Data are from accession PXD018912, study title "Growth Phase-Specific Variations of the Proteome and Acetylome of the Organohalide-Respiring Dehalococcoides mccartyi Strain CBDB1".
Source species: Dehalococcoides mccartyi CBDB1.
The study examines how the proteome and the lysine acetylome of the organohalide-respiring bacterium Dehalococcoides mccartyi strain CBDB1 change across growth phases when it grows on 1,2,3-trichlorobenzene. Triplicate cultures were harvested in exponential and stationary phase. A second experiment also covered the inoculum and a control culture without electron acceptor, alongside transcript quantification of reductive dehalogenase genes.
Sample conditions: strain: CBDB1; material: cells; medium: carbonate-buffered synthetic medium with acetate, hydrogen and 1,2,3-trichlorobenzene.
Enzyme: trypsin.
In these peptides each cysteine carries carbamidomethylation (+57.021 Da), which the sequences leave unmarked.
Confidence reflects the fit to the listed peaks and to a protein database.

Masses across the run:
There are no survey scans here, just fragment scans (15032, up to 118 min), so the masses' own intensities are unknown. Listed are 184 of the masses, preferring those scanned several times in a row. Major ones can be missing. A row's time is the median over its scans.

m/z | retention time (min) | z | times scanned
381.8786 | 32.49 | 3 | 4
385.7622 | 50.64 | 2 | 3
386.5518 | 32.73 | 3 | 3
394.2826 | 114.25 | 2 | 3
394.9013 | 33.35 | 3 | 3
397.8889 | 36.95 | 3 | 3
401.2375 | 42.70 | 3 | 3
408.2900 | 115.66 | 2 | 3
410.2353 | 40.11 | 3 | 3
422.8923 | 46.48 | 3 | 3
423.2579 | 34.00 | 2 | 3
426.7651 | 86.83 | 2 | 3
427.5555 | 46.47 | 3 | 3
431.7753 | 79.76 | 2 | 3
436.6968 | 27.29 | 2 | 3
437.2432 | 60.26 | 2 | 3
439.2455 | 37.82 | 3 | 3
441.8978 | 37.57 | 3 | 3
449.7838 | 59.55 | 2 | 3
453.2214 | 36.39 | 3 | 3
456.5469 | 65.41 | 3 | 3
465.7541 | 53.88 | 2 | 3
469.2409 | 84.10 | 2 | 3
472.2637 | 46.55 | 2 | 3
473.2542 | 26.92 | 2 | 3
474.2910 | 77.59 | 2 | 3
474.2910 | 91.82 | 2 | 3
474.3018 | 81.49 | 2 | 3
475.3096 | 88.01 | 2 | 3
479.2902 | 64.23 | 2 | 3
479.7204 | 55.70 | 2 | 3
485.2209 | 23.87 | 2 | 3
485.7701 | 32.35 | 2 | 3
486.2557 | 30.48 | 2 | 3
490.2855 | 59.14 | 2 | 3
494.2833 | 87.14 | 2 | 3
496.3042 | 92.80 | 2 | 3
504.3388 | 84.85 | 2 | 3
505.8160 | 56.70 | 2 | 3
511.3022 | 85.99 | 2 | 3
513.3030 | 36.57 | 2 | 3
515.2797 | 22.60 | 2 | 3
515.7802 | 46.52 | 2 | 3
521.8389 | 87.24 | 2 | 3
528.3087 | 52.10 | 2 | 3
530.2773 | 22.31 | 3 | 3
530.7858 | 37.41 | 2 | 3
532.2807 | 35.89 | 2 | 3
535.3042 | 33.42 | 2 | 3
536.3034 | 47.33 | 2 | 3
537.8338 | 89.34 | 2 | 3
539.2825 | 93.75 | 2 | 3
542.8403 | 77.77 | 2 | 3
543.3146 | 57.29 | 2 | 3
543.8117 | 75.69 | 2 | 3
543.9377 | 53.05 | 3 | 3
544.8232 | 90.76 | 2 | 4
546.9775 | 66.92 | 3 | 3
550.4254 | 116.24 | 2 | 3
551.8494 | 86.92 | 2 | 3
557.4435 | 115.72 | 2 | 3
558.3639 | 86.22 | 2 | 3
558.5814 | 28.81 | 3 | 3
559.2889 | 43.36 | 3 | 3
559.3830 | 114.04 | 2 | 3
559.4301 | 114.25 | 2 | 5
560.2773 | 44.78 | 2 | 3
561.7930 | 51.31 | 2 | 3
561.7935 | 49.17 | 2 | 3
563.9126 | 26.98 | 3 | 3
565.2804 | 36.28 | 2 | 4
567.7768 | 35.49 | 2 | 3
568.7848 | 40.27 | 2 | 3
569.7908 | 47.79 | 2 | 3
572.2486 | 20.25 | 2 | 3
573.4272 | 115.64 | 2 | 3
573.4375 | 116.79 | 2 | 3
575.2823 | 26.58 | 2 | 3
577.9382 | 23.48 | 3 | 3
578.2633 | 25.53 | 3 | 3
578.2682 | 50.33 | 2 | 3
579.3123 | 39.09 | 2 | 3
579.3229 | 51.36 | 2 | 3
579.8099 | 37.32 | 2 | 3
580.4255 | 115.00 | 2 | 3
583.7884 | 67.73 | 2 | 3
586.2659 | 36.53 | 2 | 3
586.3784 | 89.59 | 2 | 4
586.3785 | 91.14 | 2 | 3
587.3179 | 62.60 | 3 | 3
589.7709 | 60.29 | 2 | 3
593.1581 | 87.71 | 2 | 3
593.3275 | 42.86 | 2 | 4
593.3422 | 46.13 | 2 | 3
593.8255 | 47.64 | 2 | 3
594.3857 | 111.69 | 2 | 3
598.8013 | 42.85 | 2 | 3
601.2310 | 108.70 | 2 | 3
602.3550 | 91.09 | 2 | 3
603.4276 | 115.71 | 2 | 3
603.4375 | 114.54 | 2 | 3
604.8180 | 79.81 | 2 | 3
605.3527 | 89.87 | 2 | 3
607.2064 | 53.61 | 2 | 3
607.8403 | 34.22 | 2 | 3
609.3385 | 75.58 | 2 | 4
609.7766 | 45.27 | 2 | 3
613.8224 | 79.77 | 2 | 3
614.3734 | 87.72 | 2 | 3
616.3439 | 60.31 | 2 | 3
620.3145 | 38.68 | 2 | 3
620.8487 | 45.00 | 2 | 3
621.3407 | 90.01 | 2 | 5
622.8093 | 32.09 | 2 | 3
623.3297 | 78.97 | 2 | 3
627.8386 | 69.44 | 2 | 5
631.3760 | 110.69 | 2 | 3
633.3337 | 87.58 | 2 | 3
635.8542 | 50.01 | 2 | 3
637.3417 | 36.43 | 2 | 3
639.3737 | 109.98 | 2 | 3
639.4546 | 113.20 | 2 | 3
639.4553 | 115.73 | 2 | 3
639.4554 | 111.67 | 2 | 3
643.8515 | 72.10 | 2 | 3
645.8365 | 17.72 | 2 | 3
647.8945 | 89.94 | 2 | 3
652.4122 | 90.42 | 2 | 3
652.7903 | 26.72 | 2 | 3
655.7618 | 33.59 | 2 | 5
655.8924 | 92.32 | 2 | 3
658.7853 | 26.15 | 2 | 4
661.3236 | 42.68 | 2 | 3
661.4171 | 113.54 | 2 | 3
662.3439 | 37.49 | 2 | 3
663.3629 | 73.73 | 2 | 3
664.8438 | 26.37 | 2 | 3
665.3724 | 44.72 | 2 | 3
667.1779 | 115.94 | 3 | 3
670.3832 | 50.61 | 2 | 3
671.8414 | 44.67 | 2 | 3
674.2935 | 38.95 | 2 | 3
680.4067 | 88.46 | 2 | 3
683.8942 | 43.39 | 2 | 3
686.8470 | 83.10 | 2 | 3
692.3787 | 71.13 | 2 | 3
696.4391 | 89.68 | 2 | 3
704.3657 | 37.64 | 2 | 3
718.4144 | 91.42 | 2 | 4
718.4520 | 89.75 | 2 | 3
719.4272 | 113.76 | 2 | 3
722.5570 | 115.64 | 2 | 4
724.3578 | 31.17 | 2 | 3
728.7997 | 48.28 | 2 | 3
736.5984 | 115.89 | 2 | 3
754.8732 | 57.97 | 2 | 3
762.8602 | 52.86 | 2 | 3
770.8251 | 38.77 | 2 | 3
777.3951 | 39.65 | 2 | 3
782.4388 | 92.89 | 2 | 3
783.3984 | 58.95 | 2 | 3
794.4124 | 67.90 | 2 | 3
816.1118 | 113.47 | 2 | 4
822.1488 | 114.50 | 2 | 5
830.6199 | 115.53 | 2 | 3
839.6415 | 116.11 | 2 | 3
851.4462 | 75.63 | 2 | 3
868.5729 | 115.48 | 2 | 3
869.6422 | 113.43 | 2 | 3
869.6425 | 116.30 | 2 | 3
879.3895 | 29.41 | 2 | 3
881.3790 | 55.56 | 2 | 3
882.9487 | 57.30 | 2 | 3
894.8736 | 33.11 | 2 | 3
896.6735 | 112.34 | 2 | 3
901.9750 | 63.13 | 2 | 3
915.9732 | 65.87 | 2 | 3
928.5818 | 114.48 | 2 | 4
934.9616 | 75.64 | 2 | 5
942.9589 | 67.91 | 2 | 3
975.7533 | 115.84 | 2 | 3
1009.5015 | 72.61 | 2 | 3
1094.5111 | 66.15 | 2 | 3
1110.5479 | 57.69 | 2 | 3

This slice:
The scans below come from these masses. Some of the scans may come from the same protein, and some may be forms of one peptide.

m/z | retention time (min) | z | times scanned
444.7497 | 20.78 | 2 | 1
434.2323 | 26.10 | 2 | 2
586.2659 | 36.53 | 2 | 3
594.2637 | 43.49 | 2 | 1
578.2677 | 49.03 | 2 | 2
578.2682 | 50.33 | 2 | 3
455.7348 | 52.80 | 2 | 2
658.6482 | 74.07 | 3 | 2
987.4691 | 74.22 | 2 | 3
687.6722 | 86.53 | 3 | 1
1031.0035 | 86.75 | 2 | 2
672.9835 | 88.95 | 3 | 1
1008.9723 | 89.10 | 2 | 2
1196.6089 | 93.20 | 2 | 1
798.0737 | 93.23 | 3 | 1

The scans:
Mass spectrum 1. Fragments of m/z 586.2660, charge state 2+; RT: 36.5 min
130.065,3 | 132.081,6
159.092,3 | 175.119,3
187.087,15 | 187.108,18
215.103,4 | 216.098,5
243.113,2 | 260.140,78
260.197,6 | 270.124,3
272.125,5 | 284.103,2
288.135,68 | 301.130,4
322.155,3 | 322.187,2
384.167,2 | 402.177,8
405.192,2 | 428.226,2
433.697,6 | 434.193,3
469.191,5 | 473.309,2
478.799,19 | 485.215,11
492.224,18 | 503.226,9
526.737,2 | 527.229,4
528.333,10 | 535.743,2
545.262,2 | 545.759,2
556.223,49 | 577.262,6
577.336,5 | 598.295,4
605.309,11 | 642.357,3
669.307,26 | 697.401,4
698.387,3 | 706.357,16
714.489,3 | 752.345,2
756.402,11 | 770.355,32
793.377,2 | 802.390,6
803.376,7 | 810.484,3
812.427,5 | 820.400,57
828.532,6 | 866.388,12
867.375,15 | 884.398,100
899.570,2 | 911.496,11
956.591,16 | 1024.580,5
Putative peptide: TWNTISM[Oxidation]M[Oxidation]R
Probability: 0.99
Protein: Conserved domain protein (cbdbA1368, A0A916NZY3)
Fragment ions: Imm-W 159.092, y1 175.119, internal NT 216.098, a2 260.140, b2-H2O 270.124, b2 288.135, internal WN 301.130, y2 322.155, b3-H2O 384.167, b3 402.177, y3-CH4SO 405.192, y7-H2O^2+ 433.697, y7-NH3^2+ 434.193, y3 469.191, b4-H2O 485.215, y4-CH4SO 492.224, b4 503.226, y8-H2O^2+ 526.737, y8-NH3^2+ 527.229, y8^2+ 535.743, y4 556.223, parent-H2O^2+ 577.262, b5-H2O 598.295, y5-CH4SO 605.309, y5 669.307, y6-CH4SO 706.357, y6-H2O 752.345, y6 770.355, y7-CH4SO 820.400, y7-H2O 866.388, y7-NH3 867.375, y7 884.398

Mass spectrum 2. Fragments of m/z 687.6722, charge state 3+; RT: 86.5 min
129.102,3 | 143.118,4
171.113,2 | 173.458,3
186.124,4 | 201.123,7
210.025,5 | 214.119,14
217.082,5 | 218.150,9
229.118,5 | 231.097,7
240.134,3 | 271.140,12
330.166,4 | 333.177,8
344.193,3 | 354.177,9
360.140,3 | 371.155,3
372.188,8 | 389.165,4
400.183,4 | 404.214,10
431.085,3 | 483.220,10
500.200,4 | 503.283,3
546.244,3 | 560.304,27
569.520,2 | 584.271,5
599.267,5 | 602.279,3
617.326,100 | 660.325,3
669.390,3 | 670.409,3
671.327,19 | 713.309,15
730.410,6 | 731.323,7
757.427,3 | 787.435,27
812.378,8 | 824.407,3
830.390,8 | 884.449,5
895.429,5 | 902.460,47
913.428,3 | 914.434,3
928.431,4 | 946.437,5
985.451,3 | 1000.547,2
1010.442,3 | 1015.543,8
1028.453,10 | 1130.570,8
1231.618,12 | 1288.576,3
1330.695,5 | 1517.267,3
Putative peptide: [Carbamyl]-GIGTETEVTDIDGIGGVADAK
Probability: 0.75
Other possibilities: none of these - 0.25
Protein: Conserved domain protein (cbdbA1368, A0A916NZY3), if the peptide is right
Fragment ions: y1-H2O 129.102, internal IG-CO 143.118, internal IG 171.113, a2 186.124, y2-NH3 201.123, b2 214.119, internal TD 217.082, y2 218.150, internal EV 229.118, internal TE 231.097, b3 271.140, internal TEV 330.166, y3 333.177, a4 344.193, b4-H2O 354.177, internal ETE 360.140, b4 372.188, internal GTET 389.165, y4 404.214, b5-H2O 483.220, y5 503.283, y6 560.304, b6-H2O 584.271, b6 602.279, y7 617.326, b7-H2O 713.309, y8 730.410, b7 731.323, y9 787.435, b8-H2O 812.378, b8 830.390, y10-H2O 884.449, y10 902.460, b9-H2O 913.428, b9-H2O M+1 914.434, y11 1015.543, b10-H2O 1028.453, y12 1130.570, y13 1231.618, y14 1330.695

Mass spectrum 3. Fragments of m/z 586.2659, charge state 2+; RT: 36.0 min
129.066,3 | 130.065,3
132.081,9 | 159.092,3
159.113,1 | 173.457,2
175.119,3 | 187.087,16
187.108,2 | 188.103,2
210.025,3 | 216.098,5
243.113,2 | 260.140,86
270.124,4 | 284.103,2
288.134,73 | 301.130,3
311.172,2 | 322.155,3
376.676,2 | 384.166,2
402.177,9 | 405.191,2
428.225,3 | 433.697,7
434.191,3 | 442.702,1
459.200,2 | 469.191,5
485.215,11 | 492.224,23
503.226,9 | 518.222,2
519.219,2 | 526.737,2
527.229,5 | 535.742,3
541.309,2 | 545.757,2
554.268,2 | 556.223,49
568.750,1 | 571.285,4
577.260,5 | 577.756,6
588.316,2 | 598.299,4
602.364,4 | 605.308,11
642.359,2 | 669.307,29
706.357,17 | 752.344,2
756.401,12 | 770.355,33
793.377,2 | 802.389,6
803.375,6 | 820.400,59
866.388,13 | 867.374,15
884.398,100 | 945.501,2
Same precursor as scan 1. The peaks in common include that scan's y1, y2, y3, y4, y5, y6, y7 and y8^2+.
Putative peptide: TWNTISM[Oxidation]M[Oxidation]R
Probability: 0.99
Protein: Conserved domain protein (cbdbA1368, A0A916NZY3)
Fragment ions: Imm-W 159.092, y1 175.119, internal NT-CO 188.103, internal NT 216.098, a2 260.140, b2-H2O 270.124, b2 288.134, internal WN 301.130, y2 322.155, y6-H2O^2+ 376.676, b3-H2O 384.166, b3 402.177, y3-CH4SO 405.191, y7-H2O^2+ 433.697, y7-NH3^2+ 434.191, y7^2+ 442.702, y3 469.191, b4-H2O 485.215, y4-CH4SO 492.224, b4 503.226, y8-H2O^2+ 526.737, y8-NH3^2+ 527.229, y8^2+ 535.742, parent-CH4SO^2+ 554.268, y4 556.223, parent-H2O^2+ 577.260, parent-NH3^2+ 577.756, b5-H2O 598.299, y5-CH4SO 605.308, y5 669.307, y6-CH4SO 706.357, y6-H2O 752.344, y6 770.355, y7-CH4SO 820.400, y7-H2O 866.388, y7-NH3 867.374, y7 884.398

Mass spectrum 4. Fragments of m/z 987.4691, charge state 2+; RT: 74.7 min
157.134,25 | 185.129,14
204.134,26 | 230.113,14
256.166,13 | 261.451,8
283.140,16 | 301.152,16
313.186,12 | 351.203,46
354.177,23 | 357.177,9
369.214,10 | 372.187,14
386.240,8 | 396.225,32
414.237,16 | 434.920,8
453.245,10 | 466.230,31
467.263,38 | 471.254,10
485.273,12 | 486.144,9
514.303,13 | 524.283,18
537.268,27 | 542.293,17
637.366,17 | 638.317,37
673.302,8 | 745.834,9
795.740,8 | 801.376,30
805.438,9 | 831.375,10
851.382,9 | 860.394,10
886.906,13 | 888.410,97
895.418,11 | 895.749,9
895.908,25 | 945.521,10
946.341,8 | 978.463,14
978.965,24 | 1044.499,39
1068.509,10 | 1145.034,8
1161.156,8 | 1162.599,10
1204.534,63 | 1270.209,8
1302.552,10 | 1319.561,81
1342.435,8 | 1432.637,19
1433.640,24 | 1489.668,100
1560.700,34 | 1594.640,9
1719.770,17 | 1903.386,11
Putative peptide: ALAGTAGLDCGVSYTADFGK
Probability: 0.99
Protein: Conserved domain protein (cbdbA1368, A0A916NZY3)
Fragment ions: a2 157.134, b2 185.129, y2 204.134, internal AGT 230.113, b3 256.166, internal AGTA 301.152, b4 313.186, y3 351.203, internal AGLD 357.177, a5 386.240, b5-H2O 396.225, b5 414.237, y4 466.230, b6-H2O 467.263, b6 485.273, a7 514.303, b7-H2O 524.283, y5 537.268, b7 542.293, b8-H2O 637.366, y6 638.317, y7 801.376, y16^2+ 831.375, y17-NH3^2+ 851.382, y18-NH3^2+ 886.906, y8 888.410, y18^2+ 895.418, parent-H2O^2+ 978.463, parent-NH3^2+ 978.965, y10 1044.499, b12-H2O 1068.509, y11 1204.534, y12 1319.561, y13 1432.637, y13 M+1 1433.640, y14 1489.668, y15 1560.700

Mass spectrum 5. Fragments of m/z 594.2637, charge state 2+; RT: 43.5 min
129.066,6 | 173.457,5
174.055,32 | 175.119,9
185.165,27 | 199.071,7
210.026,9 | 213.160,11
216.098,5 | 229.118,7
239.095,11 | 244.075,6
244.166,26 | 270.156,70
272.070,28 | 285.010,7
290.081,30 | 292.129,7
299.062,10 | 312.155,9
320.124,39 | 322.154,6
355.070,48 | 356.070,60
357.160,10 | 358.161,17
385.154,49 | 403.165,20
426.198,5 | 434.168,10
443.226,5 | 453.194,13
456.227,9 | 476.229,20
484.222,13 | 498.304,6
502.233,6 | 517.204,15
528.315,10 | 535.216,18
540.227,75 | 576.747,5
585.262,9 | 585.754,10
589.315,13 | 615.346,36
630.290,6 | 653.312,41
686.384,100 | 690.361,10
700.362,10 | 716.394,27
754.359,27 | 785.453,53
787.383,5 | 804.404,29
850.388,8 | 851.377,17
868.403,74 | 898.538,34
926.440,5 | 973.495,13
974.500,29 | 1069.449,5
Putative peptide: TW[Dioxidation]NTISMM[Oxidation]R
Probability: 0.85
Other possibilities: TW[Dioxidation]NTISM[Oxidation]MR - 0.05
These differ only in where the modification sits.
Protein: Conserved domain protein (cbdbA1368, A0A916NZY3)
Fragment ions for the first candidate: y1 175.119, a2 292.129, b2 320.124, y2 322.154, b3 434.168, y3 453.194, y4-CH4SO 476.229, b4-H2O 517.204, b4 535.216, y4 540.227, parent-H2O^2+ 585.262, parent-NH3^2+ 585.754, y5-CH4SO 589.315, b5-H2O 630.290, y5 653.312, y6-CH4SO 690.361, y6 754.359, y7-CH4SO 804.404, y7-H2O 850.388, y7-NH3 851.377, y7 868.403, y8-NH3 1069.449

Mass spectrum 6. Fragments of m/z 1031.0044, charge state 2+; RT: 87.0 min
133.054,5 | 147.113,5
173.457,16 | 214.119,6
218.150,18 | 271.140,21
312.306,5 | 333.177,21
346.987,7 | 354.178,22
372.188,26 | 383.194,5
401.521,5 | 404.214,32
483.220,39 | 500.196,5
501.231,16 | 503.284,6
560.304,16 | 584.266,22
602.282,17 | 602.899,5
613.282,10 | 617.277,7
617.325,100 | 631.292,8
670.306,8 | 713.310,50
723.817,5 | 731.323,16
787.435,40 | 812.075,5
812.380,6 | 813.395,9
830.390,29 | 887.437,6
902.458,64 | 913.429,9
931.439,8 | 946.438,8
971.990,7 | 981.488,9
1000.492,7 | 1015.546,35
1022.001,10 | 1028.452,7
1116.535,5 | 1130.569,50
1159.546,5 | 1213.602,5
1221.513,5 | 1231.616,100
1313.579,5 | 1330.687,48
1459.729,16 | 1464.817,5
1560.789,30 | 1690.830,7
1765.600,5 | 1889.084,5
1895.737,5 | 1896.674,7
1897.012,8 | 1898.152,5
Putative peptide: [Carbamyl]-GIGTETEVTDIDGIGGVADAK
Probability: 0.85
Other possibilities: none of these - 0.15
Protein: Conserved domain protein (cbdbA1368, A0A916NZY3)
Fragment ions: y1 147.113, b2 214.119, y2 218.150, b3 271.140, y3 333.177, b4-H2O 354.178, b4 372.188, y4 404.214, b5-H2O 483.220, b5 501.231, y5 503.284, y6 560.304, b6-H2O 584.266, b6 602.282, y7 617.325, b7-H2O 713.310, b7 731.323, y9 787.435, b8-H2O 812.380, b8 830.390, y10 902.458, b9-H2O 913.429, b9 931.439, y20-H2O^2+ 971.990, y11 1015.546, parent-H2O^2+ 1022.001, b10-H2O 1028.452, y12 1130.569, b11 1159.546, y13-H2O 1213.602, y13 1231.616, b13-H2O 1313.579, y14 1330.687, y15 1459.729, y16 1560.789

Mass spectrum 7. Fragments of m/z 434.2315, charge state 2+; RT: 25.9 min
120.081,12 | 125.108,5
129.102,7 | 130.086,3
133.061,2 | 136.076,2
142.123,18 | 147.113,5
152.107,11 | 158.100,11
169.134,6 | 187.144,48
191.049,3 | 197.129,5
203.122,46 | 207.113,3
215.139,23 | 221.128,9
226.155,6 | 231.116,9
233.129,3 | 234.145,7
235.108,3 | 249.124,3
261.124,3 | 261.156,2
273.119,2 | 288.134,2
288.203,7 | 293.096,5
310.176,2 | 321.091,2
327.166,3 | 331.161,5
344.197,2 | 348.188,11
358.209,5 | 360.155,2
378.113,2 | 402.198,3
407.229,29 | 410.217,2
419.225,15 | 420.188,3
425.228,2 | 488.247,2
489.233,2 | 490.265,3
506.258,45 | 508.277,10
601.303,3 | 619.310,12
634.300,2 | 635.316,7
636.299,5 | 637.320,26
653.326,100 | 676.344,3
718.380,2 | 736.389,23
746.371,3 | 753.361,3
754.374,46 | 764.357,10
Putative peptide: LTFSANSK
Probability: 0.99
Protein: Conserved domain protein (cbdbA1368, A0A916NZY3)
Fragment ions: Imm-F 120.081, y1-H2O 129.102, y1-NH3 130.086, y1 147.113, a2 187.144, b2-H2O 197.129, internal FS-CO 207.113, b2 215.139, internal TF-CO 221.128, y2 234.145, internal FS 235.108, internal TF 249.124, internal SAN 273.119, y6^2+ 327.166, y3-NH3 331.161, b3-H2O 344.197, y3 348.188, internal SANS 360.155, y4-NH3 402.198, y4 419.225, internal FSAN 420.188, parent-H2O^2+ 425.228, y5-H2O 488.247, y5-NH3 489.233, y5 506.258, y6-H2O 635.316, y6-NH3 636.299, y6 653.326, y7 754.374

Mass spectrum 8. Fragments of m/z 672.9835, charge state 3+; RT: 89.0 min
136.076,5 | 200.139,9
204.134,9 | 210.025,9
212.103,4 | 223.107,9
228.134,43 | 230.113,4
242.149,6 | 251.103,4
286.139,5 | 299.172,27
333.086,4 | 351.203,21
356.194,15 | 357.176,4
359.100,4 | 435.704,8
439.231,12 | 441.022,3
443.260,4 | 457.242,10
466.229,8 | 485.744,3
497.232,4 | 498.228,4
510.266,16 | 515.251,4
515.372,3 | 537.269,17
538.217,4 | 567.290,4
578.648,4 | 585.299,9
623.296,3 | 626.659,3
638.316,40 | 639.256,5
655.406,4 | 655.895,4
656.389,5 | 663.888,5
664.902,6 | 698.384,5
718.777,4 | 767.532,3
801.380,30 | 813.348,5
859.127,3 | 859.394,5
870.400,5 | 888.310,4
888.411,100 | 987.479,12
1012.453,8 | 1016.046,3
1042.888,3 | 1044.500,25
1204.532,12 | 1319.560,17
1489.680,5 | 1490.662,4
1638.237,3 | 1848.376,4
Against scan 4, this peptide measures about 43.01 Da heavier. The peaks in common include scan 4's y4, y5, y6, y7, y8, y10, y11 and y12. Moved by the same mass: scan 4's b2 to 228.134, b3 to 299.172, b4 to 356.194, b5 to 457.242, b7 to 585.299.
Putative peptide: [Carbamyl]-ALAGTAGLDCGVSYTADFGK
Probability: 0.85
Other possibilities: none of these - 0.15
Protein: Conserved domain protein (cbdbA1368, A0A916NZY3)
Fragment ions: Imm-Y 136.076, a2 200.139, y2 204.134, internal AGT-H2O 212.103, internal SY-CO 223.107, b2 228.134, internal AGT 230.113, internal LAG 242.149, internal SY 251.103, internal GLD 286.139, b3 299.172, internal DCG 333.086, y3 351.203, b4 356.194, internal AGLD 357.176, y8-H2O^2+ 435.704, b5-H2O 439.231, b5 457.242, y4 466.229, b6-H2O 510.266, y5 537.269, b7-H2O 567.290, b7 585.299, y6 638.316, b8 698.384, y7 801.380, y8-H2O 870.400, y8 888.411, y9 987.479, b11-H2O 1012.453, y10 1044.500, y11 1204.532, y12 1319.560

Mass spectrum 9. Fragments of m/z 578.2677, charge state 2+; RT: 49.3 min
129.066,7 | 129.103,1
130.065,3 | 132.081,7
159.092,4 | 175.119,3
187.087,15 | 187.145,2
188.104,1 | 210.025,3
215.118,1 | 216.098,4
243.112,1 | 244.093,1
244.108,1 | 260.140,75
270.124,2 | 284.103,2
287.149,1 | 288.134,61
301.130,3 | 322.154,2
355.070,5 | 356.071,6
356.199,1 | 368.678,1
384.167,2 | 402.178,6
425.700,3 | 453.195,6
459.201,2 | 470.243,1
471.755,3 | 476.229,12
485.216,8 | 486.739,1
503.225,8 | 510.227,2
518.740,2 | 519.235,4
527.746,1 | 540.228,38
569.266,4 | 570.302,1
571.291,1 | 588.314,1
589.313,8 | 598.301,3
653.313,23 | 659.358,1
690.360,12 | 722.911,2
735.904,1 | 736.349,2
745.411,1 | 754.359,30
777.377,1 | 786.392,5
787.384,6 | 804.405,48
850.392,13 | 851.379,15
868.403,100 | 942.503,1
Relative to scan 3, this peptide measures about 16.00 Da lighter. Shared peaks include that scan's b2, b3, b4, y1 and y2. Shifted by that mass: that scan's y3 to 453.195, y4 to 540.228, y5 to 653.313, y6 to 754.359, y7 to 868.403.
Putative peptide: TWNTISMM[Oxidation]R
Probability: 0.99
Protein: Conserved domain protein (cbdbA1368, A0A916NZY3)
Fragment ions: Imm-W 159.092, y1 175.119, internal NT-CO 188.104, internal NT 216.098, a2 260.140, b2-H2O 270.124, b2 288.134, internal WN 301.130, y2 322.154, y6-H2O^2+ 368.678, b3-H2O 384.167, b3 402.178, y7-H2O^2+ 425.700, y3 453.195, y4-CH4SO 476.229, b4-H2O 485.216, b4 503.225, y8-H2O^2+ 518.740, y8-NH3^2+ 519.235, y8^2+ 527.746, y4 540.228, parent-H2O^2+ 569.266, y5-CH4SO 589.313, b5-H2O 598.301, y5 653.313, y6-CH4SO 690.360, y6-H2O 736.349, y6 754.359, y7-CH4SO 804.405, y7-H2O 850.392, y7-NH3 851.379, y7 868.403

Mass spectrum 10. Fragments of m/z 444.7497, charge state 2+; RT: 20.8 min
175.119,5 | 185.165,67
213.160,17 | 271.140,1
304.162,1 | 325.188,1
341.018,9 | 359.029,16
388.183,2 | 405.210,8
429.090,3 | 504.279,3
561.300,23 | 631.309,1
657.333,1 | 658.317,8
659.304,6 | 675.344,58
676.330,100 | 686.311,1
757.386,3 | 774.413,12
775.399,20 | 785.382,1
Putative peptide: IVNGVTER picked at isotope +1
Probability: 0.85
Other possibilities: none of these - 0.15
Protein: Conserved domain protein (cbdbA1368, A0A916NZY3)
Fragment ions: y1 175.119, a2 185.165, b2 213.160, internal VNG 271.140, y2 304.162, y3-NH3 388.183, y3 405.210, y4 504.279, y5 561.300, y6-H2O 657.333, y6-NH3 658.317, y6 675.344, y7-NH3 757.386, y7 774.413

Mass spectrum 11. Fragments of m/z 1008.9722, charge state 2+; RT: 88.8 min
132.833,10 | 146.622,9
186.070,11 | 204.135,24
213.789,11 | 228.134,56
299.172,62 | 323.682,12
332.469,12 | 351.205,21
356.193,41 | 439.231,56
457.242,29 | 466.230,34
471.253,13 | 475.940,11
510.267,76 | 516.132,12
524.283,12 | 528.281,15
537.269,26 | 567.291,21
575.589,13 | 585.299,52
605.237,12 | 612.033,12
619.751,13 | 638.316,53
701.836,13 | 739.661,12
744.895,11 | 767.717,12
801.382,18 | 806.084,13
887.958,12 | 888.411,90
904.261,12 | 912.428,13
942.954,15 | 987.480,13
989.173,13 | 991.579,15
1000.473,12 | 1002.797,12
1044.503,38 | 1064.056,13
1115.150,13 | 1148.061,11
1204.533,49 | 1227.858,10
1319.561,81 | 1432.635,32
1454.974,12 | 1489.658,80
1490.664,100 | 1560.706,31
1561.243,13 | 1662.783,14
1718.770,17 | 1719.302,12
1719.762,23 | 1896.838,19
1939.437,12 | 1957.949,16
The same neutral mass as scan 8, at another charge and at about the same time. Shared peaks include scan 8's y5, y6, y7, y8, y9, y10, y11 and y12.
Putative peptide: [Carbamyl]-ALAGTAGLDCGVSYTADFGK
Probability: 0.85
Other possibilities: none of these - 0.15
Protein: Conserved domain protein (cbdbA1368, A0A916NZY3)
Fragment ions: y2 204.135, b2 228.134, b3 299.172, y3 351.205, b4 356.193, b5-H2O 439.231, b5 457.242, y4 466.230, b6-H2O 510.267, b6 528.281, y5 537.269, b7-H2O 567.291, b7 585.299, y6 638.316, y7 801.382, y8 888.411, y9 987.480, y10 1044.503, y11 1204.533, y12 1319.561, y13 1432.635, y14 1489.658, y14 M+1 1490.664, y15 1560.706, y17 1718.770, y17 M+1 1719.762

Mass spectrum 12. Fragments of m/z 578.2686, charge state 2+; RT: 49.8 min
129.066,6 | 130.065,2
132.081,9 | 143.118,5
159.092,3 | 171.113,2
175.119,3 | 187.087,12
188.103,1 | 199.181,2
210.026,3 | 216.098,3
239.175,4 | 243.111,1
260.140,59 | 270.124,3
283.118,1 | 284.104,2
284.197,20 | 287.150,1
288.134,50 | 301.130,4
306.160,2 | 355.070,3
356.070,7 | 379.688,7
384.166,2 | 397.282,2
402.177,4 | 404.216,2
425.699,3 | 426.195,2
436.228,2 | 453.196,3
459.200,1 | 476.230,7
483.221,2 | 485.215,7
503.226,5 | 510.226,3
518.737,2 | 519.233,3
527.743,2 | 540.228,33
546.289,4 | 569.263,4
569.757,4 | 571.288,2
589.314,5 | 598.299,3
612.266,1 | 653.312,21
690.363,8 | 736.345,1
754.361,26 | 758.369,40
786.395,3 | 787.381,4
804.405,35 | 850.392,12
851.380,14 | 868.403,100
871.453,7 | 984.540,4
Same precursor as scan 9. A modification may sit on another residue here, which would move the fragments between the two sites. The peaks in common include that scan's b4, y1, y3, y4, y5, y6, y7 and y8^2+.
Putative peptide: TWNTISM[Oxidation]MR
Probability: 0.55
Other possibilities: TWNTISMM[Oxidation]R - 0.40
These differ only in where the modification sits.
Protein: Conserved domain protein (cbdbA1368, A0A916NZY3)
Fragment ions for the first candidate: Imm-W 159.092, y1 175.119, internal NT-CO 188.103, internal NT 216.098, a2 260.140, b2-H2O 270.124, b2 288.134, internal WN 301.130, y2 306.160, b3-H2O 384.166, b3 402.177, y7-H2O^2+ 425.699, y7-NH3^2+ 426.195, y3 453.196, y4-CH4SO 476.230, b4-H2O 485.215, b4 503.226, y8-H2O^2+ 518.737, y8-NH3^2+ 519.233, y8^2+ 527.743, y4 540.228, parent-H2O^2+ 569.263, parent-NH3^2+ 569.757, y5-CH4SO 589.314, b5-H2O 598.299, y5 653.312, y6-CH4SO 690.363, y6-H2O 736.345, y6 754.361, y7-CH4SO 804.405, y7-NH3 851.380, y7 868.403

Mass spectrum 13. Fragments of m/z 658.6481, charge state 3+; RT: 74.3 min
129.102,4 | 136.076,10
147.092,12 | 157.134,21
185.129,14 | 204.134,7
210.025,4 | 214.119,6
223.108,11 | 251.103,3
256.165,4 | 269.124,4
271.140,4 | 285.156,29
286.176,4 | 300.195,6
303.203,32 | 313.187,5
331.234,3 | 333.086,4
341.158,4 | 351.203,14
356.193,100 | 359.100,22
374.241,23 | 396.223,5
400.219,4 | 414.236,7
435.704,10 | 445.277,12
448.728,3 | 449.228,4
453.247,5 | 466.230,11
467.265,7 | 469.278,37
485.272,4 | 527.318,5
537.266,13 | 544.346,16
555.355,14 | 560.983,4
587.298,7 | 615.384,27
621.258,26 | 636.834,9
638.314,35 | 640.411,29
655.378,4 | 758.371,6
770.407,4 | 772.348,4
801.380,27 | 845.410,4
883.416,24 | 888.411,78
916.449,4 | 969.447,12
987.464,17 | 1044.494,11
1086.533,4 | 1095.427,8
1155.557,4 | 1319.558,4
The same neutral mass as scan 4, at another charge and at about the same time. The peaks in common include scan 4's y3, y4, y5, y6, y7, y8, y10 and y12.
Putative peptide: ALAGTAGLDCGVSYTADFGK
Probability: 0.99
Protein: Conserved domain protein (cbdbA1368, A0A916NZY3)
Fragment ions: y1-H2O 129.102, Imm-Y 136.076, a2 157.134, b2 185.129, y2 204.134, b3 256.165, b4 313.187, internal DCG 333.086, y3 351.203, b5-H2O 396.223, b5 414.236, y8-H2O^2+ 435.704, y4 466.230, b6-H2O 467.265, b6 485.272, y5 537.266, y6 638.314, b8 655.378, b9 770.407, y15-NH3^2+ 772.348, y7 801.380, y8 888.411, b11-H2O 969.447, b11 987.464, y10 1044.494, b12 1086.533, b13-H2O 1155.557, y12 1319.558

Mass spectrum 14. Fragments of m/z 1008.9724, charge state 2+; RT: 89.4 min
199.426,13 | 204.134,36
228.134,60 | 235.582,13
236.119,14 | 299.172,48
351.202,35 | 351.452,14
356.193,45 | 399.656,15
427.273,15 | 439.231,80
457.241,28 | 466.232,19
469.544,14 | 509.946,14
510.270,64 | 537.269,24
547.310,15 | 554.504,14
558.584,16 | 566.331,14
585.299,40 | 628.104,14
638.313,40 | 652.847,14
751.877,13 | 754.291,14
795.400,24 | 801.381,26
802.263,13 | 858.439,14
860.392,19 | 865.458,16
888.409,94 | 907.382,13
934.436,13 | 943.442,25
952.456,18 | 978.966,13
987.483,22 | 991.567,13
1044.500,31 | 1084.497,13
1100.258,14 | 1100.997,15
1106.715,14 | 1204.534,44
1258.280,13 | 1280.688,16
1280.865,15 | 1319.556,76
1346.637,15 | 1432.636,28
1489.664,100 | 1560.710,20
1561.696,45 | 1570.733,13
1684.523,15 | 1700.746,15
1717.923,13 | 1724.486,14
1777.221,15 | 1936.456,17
The same precursor as scan 11. The peaks in common include scan 11's y8, y9, y10, y11, y12, y13, y14 and y15.
Putative peptide: [Carbamyl]-ALAGTAGLDCGVSYTADFGK
Probability: 0.90
Protein: Conserved domain protein (cbdbA1368, A0A916NZY3)
Fragment ions: y2 204.134, b2 228.134, b3 299.172, y3 351.202, b4 356.193, b5-H2O 439.231, b5 457.241, y4 466.232, b6-H2O 510.270, y5 537.269, b7 585.299, y6 638.313, b9-H2O 795.400, y7 801.381, y8 888.409, y19-NH3^2+ 943.442, y9 987.483, y10 1044.500, y11 1204.534, y12 1319.556, y13 1432.636, y14 1489.664, y15 1560.710, y17-H2O 1700.746

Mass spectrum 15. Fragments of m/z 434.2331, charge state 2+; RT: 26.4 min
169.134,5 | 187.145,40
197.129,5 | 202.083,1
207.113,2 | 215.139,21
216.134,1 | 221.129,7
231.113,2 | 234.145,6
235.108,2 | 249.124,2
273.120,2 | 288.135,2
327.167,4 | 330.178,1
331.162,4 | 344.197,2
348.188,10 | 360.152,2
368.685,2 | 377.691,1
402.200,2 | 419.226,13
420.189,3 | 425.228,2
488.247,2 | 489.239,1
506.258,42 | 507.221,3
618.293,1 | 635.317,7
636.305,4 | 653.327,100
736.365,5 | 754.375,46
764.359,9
Same precursor as scan 7. The peaks in common include scan 7's b2, y2, y3, y4, y5, y6, y6^2+ and y7.
Putative peptide: LTFSANSK
Probability: 0.99
Protein: Conserved domain protein (cbdbA1368, A0A916NZY3)
Fragment ions: a2 187.145, b2-H2O 197.129, internal NS 202.083, internal FS-CO 207.113, b2 215.139, y2-H2O 216.134, internal TF-CO 221.129, internal TF-H2O 231.113, y2 234.145, internal FS 235.108, internal TF 249.124, internal SAN 273.120, y6^2+ 327.167, y3-H2O 330.178, y3-NH3 331.162, b3-H2O 344.197, y3 348.188, internal SANS 360.152, y7-H2O^2+ 368.685, y7^2+ 377.691, y4-NH3 402.200, y4 419.226, internal FSAN 420.189, parent-H2O^2+ 425.228, y5-H2O 488.247, y5 506.258, y6-H2O 635.317, y6-NH3 636.305, y6 653.327, y7-H2O 736.365, y7 754.375

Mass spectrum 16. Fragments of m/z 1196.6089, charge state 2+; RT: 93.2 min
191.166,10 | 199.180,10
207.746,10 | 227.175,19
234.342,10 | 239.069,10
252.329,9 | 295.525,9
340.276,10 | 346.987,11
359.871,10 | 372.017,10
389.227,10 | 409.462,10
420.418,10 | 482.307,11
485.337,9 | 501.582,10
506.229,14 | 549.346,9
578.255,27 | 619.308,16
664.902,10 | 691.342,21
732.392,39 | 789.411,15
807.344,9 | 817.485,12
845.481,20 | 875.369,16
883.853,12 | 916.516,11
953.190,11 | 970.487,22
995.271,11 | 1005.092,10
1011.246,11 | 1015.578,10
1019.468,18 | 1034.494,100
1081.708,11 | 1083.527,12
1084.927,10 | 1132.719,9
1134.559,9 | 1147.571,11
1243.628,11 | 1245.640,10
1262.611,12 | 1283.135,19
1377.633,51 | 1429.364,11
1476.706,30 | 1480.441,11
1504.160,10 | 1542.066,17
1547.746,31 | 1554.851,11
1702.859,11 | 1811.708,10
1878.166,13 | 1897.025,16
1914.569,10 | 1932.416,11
Putative peptide: LIIGGYDIAVDDIPM[Oxidation]VLNSSDR
Probability: 0.90
Protein: Conserved domain protein (cbdbA1368, A0A916NZY3)
Fragment ions: a2 199.180, b2 227.175, y5 578.255, y6 691.342, b7 732.392, a8 817.485, b8 845.481, b9 916.516, b10 1015.578, y9 1034.494, y20^2+ 1083.527, y10 1147.571, b12 1245.640, y11 1262.611, y12 1377.633, y13 1476.706, y14 1547.746

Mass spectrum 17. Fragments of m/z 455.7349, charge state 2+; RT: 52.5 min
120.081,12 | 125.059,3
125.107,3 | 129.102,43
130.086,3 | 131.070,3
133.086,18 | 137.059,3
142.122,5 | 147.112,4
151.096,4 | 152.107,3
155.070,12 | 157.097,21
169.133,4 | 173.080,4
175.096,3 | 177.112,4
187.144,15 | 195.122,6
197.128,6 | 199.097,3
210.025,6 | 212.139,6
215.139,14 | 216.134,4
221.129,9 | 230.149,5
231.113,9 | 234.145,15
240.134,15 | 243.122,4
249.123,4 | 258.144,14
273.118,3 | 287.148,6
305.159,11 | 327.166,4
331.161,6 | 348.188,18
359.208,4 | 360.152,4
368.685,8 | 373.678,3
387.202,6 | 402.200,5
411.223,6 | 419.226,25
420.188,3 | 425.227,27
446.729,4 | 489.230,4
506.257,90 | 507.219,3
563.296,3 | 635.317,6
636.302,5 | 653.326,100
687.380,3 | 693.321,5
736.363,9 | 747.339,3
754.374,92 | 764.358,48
Against scan 15, the neutral mass is about 43.00 Da heavier. Shared peaks include that scan's y2, y3, y4, y5, y6, y6^2+ and y7. Moved by the same mass: scan 15's b2 to 258.144.
Putative peptide: [Carbamyl]-LTFSANSK
Probability: 0.85
Other possibilities: none of these - 0.15
Protein: Conserved domain protein (cbdbA1368, A0A916NZY3)
Fragment ions: Imm-F 120.081, a1 129.102, y1-NH3 130.086, y1 147.112, b1 157.097, y2-H2O 216.134, internal TF-CO 221.129, a2 230.149, internal TF-H2O 231.113, y2 234.145, b2-H2O 240.134, internal TF 249.123, b2 258.144, internal SAN 273.118, y6^2+ 327.166, y3-NH3 331.161, y3 348.188, internal SANS 360.152, y7-H2O^2+ 368.685, b3-H2O 387.202, y4-NH3 402.200, y4 419.226, internal FSAN 420.188, parent-H2O^2+ 446.729, y5-NH3 489.230, y5 506.257, y6-H2O 635.317, y6-NH3 636.302, y6 653.326, y7-H2O 736.363, y7 754.374, b7 764.358

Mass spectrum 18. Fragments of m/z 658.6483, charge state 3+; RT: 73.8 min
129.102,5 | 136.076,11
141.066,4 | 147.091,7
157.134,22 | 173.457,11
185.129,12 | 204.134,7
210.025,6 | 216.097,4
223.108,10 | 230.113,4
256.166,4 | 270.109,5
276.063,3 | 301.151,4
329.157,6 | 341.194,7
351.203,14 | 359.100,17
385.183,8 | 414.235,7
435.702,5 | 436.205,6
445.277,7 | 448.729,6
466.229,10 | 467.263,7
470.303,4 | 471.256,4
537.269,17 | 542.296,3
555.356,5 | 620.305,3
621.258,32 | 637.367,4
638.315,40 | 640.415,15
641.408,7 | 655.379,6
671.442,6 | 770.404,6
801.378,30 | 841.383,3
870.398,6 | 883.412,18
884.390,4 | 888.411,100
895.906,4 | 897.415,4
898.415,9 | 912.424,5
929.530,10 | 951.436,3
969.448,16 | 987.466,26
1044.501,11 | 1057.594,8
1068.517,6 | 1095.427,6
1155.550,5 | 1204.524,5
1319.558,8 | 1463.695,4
The same neutral mass as scan 4, at another charge. Shared peaks include scan 4's y4, y5, y6, y7, y8, y10, y11 and y12.
Putative peptide: ALAGTAGLDCGVSYTADFGK
Probability: 0.99
Protein: Conserved domain protein (cbdbA1368, A0A916NZY3)
Fragment ions: y1-H2O 129.102, Imm-Y 136.076, a2 157.134, b2 185.129, y2 204.134, internal AGT 230.113, b3 256.166, internal DC 276.063, internal AGTA 301.151, y3 351.203, b5 414.235, y8-H2O^2+ 435.702, y4 466.229, b6-H2O 467.263, y5 537.269, b7 542.296, y6-H2O 620.305, b8-H2O 637.367, y6 638.315, b8 655.379, b9 770.404, y7 801.378, y8-H2O 870.398, y8 888.411, b10-H2O 912.424, b11-H2O 969.448, b11 987.466, y10 1044.501, b12-H2O 1068.517, b13-H2O 1155.550, y11 1204.524, y12 1319.558

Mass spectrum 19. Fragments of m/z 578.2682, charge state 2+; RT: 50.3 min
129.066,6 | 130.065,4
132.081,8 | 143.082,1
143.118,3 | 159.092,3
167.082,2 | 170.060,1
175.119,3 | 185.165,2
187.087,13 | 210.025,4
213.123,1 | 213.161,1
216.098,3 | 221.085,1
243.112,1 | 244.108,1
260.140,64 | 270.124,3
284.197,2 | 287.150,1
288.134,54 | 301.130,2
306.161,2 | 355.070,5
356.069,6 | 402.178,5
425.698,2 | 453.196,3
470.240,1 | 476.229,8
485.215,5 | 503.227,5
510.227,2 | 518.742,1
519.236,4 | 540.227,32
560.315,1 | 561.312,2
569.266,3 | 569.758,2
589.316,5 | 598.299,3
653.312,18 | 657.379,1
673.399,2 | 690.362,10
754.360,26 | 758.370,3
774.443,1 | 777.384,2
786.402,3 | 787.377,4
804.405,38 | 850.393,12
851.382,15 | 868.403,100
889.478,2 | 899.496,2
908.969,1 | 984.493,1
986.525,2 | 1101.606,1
Same precursor as scan 9. Recurring here: that scan's b3, b4, y1, y3, y4, y5, y6 and y7.
Putative peptide: TWNTISMM[Oxidation]R
Probability: 0.60
Other possibilities: TWNTISM[Oxidation]MR - 0.35
These differ only in where the modification sits.
Protein: Conserved domain protein (cbdbA1368, A0A916NZY3)
Fragment ions for the first candidate: Imm-W 159.092, y1 175.119, internal NT 216.098, a2 260.140, b2-H2O 270.124, b2 288.134, internal WN 301.130, b3 402.178, y7-H2O^2+ 425.698, y3 453.196, y4-CH4SO 476.229, b4-H2O 485.215, b4 503.227, y8-H2O^2+ 518.742, y8-NH3^2+ 519.236, y4 540.227, parent-H2O^2+ 569.266, parent-NH3^2+ 569.758, y5-CH4SO 589.316, b5-H2O 598.299, y5 653.312, y6-CH4SO 690.362, y6 754.360, y7-CH4SO 804.405, y7-H2O 850.393, y7-NH3 851.382, y7 868.403

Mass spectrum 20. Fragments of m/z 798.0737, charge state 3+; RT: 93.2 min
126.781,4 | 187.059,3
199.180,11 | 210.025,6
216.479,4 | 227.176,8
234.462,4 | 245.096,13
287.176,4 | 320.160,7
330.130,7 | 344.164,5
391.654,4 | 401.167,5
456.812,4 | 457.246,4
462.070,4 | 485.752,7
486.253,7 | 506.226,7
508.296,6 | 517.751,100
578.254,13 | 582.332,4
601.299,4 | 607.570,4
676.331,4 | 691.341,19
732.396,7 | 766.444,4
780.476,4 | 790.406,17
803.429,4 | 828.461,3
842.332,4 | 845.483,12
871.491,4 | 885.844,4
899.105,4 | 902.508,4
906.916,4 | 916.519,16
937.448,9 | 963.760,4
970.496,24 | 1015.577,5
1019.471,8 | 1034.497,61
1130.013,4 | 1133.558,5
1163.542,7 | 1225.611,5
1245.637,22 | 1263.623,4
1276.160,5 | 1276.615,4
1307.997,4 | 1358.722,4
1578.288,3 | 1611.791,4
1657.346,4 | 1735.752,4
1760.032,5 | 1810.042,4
The same neutral mass as scan 16, in a different charge state and at about the same time. The peaks in common include scan 16's b7, b8, b9, b10, b12, y5, y6 and y9.
Putative peptide: LIIGGYDIAVDDIPM[Oxidation]VLNSSDR
Probability: 0.99
Protein: Conserved domain protein (cbdbA1368, A0A916NZY3)
Fragment ions: a2 199.180, b2 227.176, internal PM[Oxidation] 245.096, internal VDD 330.130, internal PM[Oxidation]V 344.164, internal AVDD 401.167, internal IPM[Oxidation]V 457.246, y9-CH4SO^2+ 485.752, y9-CH4SO^2+ M+1 486.253, y9^2+ 517.751, y5 578.254, y6 691.341, b7 732.396, y7 790.406, b8 845.483, b9 916.519, y8 937.448, y9-CH4SO 970.496, b10 1015.577, y9 1034.497, b12 1245.637, b13 1358.722

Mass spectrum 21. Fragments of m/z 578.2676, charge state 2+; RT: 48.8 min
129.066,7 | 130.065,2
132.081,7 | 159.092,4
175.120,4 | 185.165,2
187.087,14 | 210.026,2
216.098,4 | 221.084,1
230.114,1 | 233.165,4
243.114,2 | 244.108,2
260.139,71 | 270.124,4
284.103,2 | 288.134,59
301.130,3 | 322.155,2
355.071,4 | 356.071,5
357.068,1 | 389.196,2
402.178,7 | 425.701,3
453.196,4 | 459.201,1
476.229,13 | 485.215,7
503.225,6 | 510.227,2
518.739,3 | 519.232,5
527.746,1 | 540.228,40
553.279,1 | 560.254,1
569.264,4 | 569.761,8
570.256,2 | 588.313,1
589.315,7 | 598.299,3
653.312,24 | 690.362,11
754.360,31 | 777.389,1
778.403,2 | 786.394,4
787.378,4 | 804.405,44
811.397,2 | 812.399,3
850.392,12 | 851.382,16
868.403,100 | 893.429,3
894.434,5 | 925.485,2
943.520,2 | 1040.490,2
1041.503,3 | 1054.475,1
Same precursor as scan 9. The peaks in common include scan 9's y1, y2, y3, y4, y5, y6, y7 and y8^2+.
Putative peptide: TWNTISMM[Oxidation]R
Probability: 0.99
Protein: Conserved domain protein (cbdbA1368, A0A916NZY3)
Fragment ions: Imm-W 159.092, y1 175.120, internal NT 216.098, a2 260.139, b2-H2O 270.124, b2 288.134, internal WN 301.130, y2 322.155, y3-CH4SO 389.196, b3 402.178, y7-H2O^2+ 425.701, y3 453.196, y4-CH4SO 476.229, b4-H2O 485.215, b4 503.225, y8-H2O^2+ 518.739, y8-NH3^2+ 519.232, y8^2+ 527.746, y4 540.228, parent-H2O^2+ 569.264, parent-NH3^2+ 569.761, y5-CH4SO 589.315, b5-H2O 598.299, y5 653.312, y6-CH4SO 690.362, y6 754.360, y7-CH4SO 804.405, y7-H2O 850.392, y7-NH3 851.382, y7 868.403, y8 1054.475

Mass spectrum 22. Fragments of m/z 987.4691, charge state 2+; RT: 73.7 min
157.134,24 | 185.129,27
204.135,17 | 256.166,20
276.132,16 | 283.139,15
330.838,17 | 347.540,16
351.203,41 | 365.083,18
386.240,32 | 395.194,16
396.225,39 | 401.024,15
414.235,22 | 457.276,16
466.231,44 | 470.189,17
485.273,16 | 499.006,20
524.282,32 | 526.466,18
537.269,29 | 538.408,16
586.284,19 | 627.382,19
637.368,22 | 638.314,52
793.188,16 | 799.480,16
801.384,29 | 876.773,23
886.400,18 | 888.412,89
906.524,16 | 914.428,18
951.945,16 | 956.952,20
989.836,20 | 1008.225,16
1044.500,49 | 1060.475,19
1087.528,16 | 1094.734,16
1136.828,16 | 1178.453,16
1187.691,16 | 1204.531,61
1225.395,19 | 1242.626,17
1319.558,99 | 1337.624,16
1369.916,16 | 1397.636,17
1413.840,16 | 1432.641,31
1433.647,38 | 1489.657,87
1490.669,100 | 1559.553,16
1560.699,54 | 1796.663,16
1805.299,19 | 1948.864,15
Same precursor as scan 4. Shared peaks include that scan's y7, y8, y10, y11, y12, y13, y14 and y15.
Putative peptide: ALAGTAGLDCGVSYTADFGK
Probability: 0.99
Protein: Conserved domain protein (cbdbA1368, A0A916NZY3)
Fragment ions: a2 157.134, b2 185.129, y2 204.135, b3 256.166, y3 351.203, a5 386.240, b5-H2O 396.225, b5 414.235, a6 457.276, y4 466.231, b6 485.273, b7-H2O 524.282, y5 537.269, b8-H2O 637.368, y6 638.314, y7 801.384, y18-H2O^2+ 886.400, y8 888.412, y19^2+ 951.945, y10 1044.500, y11 1204.531, y12 1319.558, y13 1432.641, y13 M+1 1433.647, y14 1489.657, y14 M+1 1490.669, y15 1560.699

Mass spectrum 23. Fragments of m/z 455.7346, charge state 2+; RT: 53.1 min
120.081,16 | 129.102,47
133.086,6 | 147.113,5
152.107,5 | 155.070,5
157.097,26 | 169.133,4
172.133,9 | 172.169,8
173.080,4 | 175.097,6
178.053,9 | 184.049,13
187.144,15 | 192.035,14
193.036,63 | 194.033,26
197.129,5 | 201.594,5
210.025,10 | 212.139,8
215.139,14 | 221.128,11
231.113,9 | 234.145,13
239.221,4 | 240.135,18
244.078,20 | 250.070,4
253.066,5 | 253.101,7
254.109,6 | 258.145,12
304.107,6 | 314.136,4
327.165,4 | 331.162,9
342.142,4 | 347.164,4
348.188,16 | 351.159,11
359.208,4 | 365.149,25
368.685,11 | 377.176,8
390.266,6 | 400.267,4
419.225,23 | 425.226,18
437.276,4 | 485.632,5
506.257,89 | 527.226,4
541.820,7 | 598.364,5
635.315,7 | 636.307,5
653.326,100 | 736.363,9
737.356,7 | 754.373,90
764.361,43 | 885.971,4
The same precursor as scan 17. Recurring here: scan 17's y1, y2, y3, y4, y5, y6, y6^2+ and y7.
Putative peptide: [Carbamyl]-LTFSANSK
Probability: 0.85
Other possibilities: none of these - 0.15
Protein: Conserved domain protein (cbdbA1368, A0A916NZY3)
Fragment ions: Imm-F 120.081, a1 129.102, y1 147.113, b1 157.097, y2 234.145, b2-H2O 240.135, b2 258.145, y6^2+ 327.165, y3-NH3 331.162, y3 348.188, y7-H2O^2+ 368.685, y4 419.225, y5 506.257, y6-H2O 635.315, y6 653.326, y7-H2O 736.363, y7 754.373, b7 764.361

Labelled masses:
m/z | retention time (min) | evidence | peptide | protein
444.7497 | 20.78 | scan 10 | IVNGVTER picked at isotope +1 | Conserved domain protein (A0A916NZY3)
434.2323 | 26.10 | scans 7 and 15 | LTFSANSK | Conserved domain protein (A0A916NZY3)
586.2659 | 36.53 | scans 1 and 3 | TWNTISM[Oxidation]M[Oxidation]R | Conserved domain protein (A0A916NZY3)
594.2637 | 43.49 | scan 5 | TW[Dioxidation]NTISMM[Oxidation]R (site uncertain) | Conserved domain protein (A0A916NZY3)
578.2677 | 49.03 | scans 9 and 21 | TWNTISMM[Oxidation]R | Conserved domain protein (A0A916NZY3)
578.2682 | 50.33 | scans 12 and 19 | TWNTISMM[Oxidation]R (site uncertain) | Conserved domain protein (A0A916NZY3)
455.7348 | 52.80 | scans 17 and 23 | [Carbamyl]-LTFSANSK | Conserved domain protein (A0A916NZY3)
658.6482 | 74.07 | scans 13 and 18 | ALAGTAGLDCGVSYTADFGK | Conserved domain protein (A0A916NZY3)
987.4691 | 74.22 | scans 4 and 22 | ALAGTAGLDCGVSYTADFGK | Conserved domain protein (A0A916NZY3)
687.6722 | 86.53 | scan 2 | [Carbamyl]-GIGTETEVTDIDGIGGVADAK (uncertain) | Conserved domain protein (A0A916NZY3), if the peptide is right
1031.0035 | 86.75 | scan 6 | [Carbamyl]-GIGTETEVTDIDGIGGVADAK | Conserved domain protein (A0A916NZY3)
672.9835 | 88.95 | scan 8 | [Carbamyl]-ALAGTAGLDCGVSYTADFGK | Conserved domain protein (A0A916NZY3)
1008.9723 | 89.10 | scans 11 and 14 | [Carbamyl]-ALAGTAGLDCGVSYTADFGK | Conserved domain protein (A0A916NZY3)
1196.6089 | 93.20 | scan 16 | LIIGGYDIAVDDIPM[Oxidation]VLNSSDR | Conserved domain protein (A0A916NZY3)
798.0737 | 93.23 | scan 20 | LIIGGYDIAVDDIPM[Oxidation]VLNSSDR | Conserved domain protein (A0A916NZY3)

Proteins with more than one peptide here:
- Scans 1, 3, 4, 5, 6, 7, 8, 9, 10, 11, 12, 13, 14, 15, 16, 17, 18, 19, 20, 21, 22 and 23: 6 peptides of Conserved domain protein (cbdbA1368, A0A916NZY3). These scans cover residues 343-393, 423-451 and 479-486 of its 1015 residues. Scan 2 may belong here too.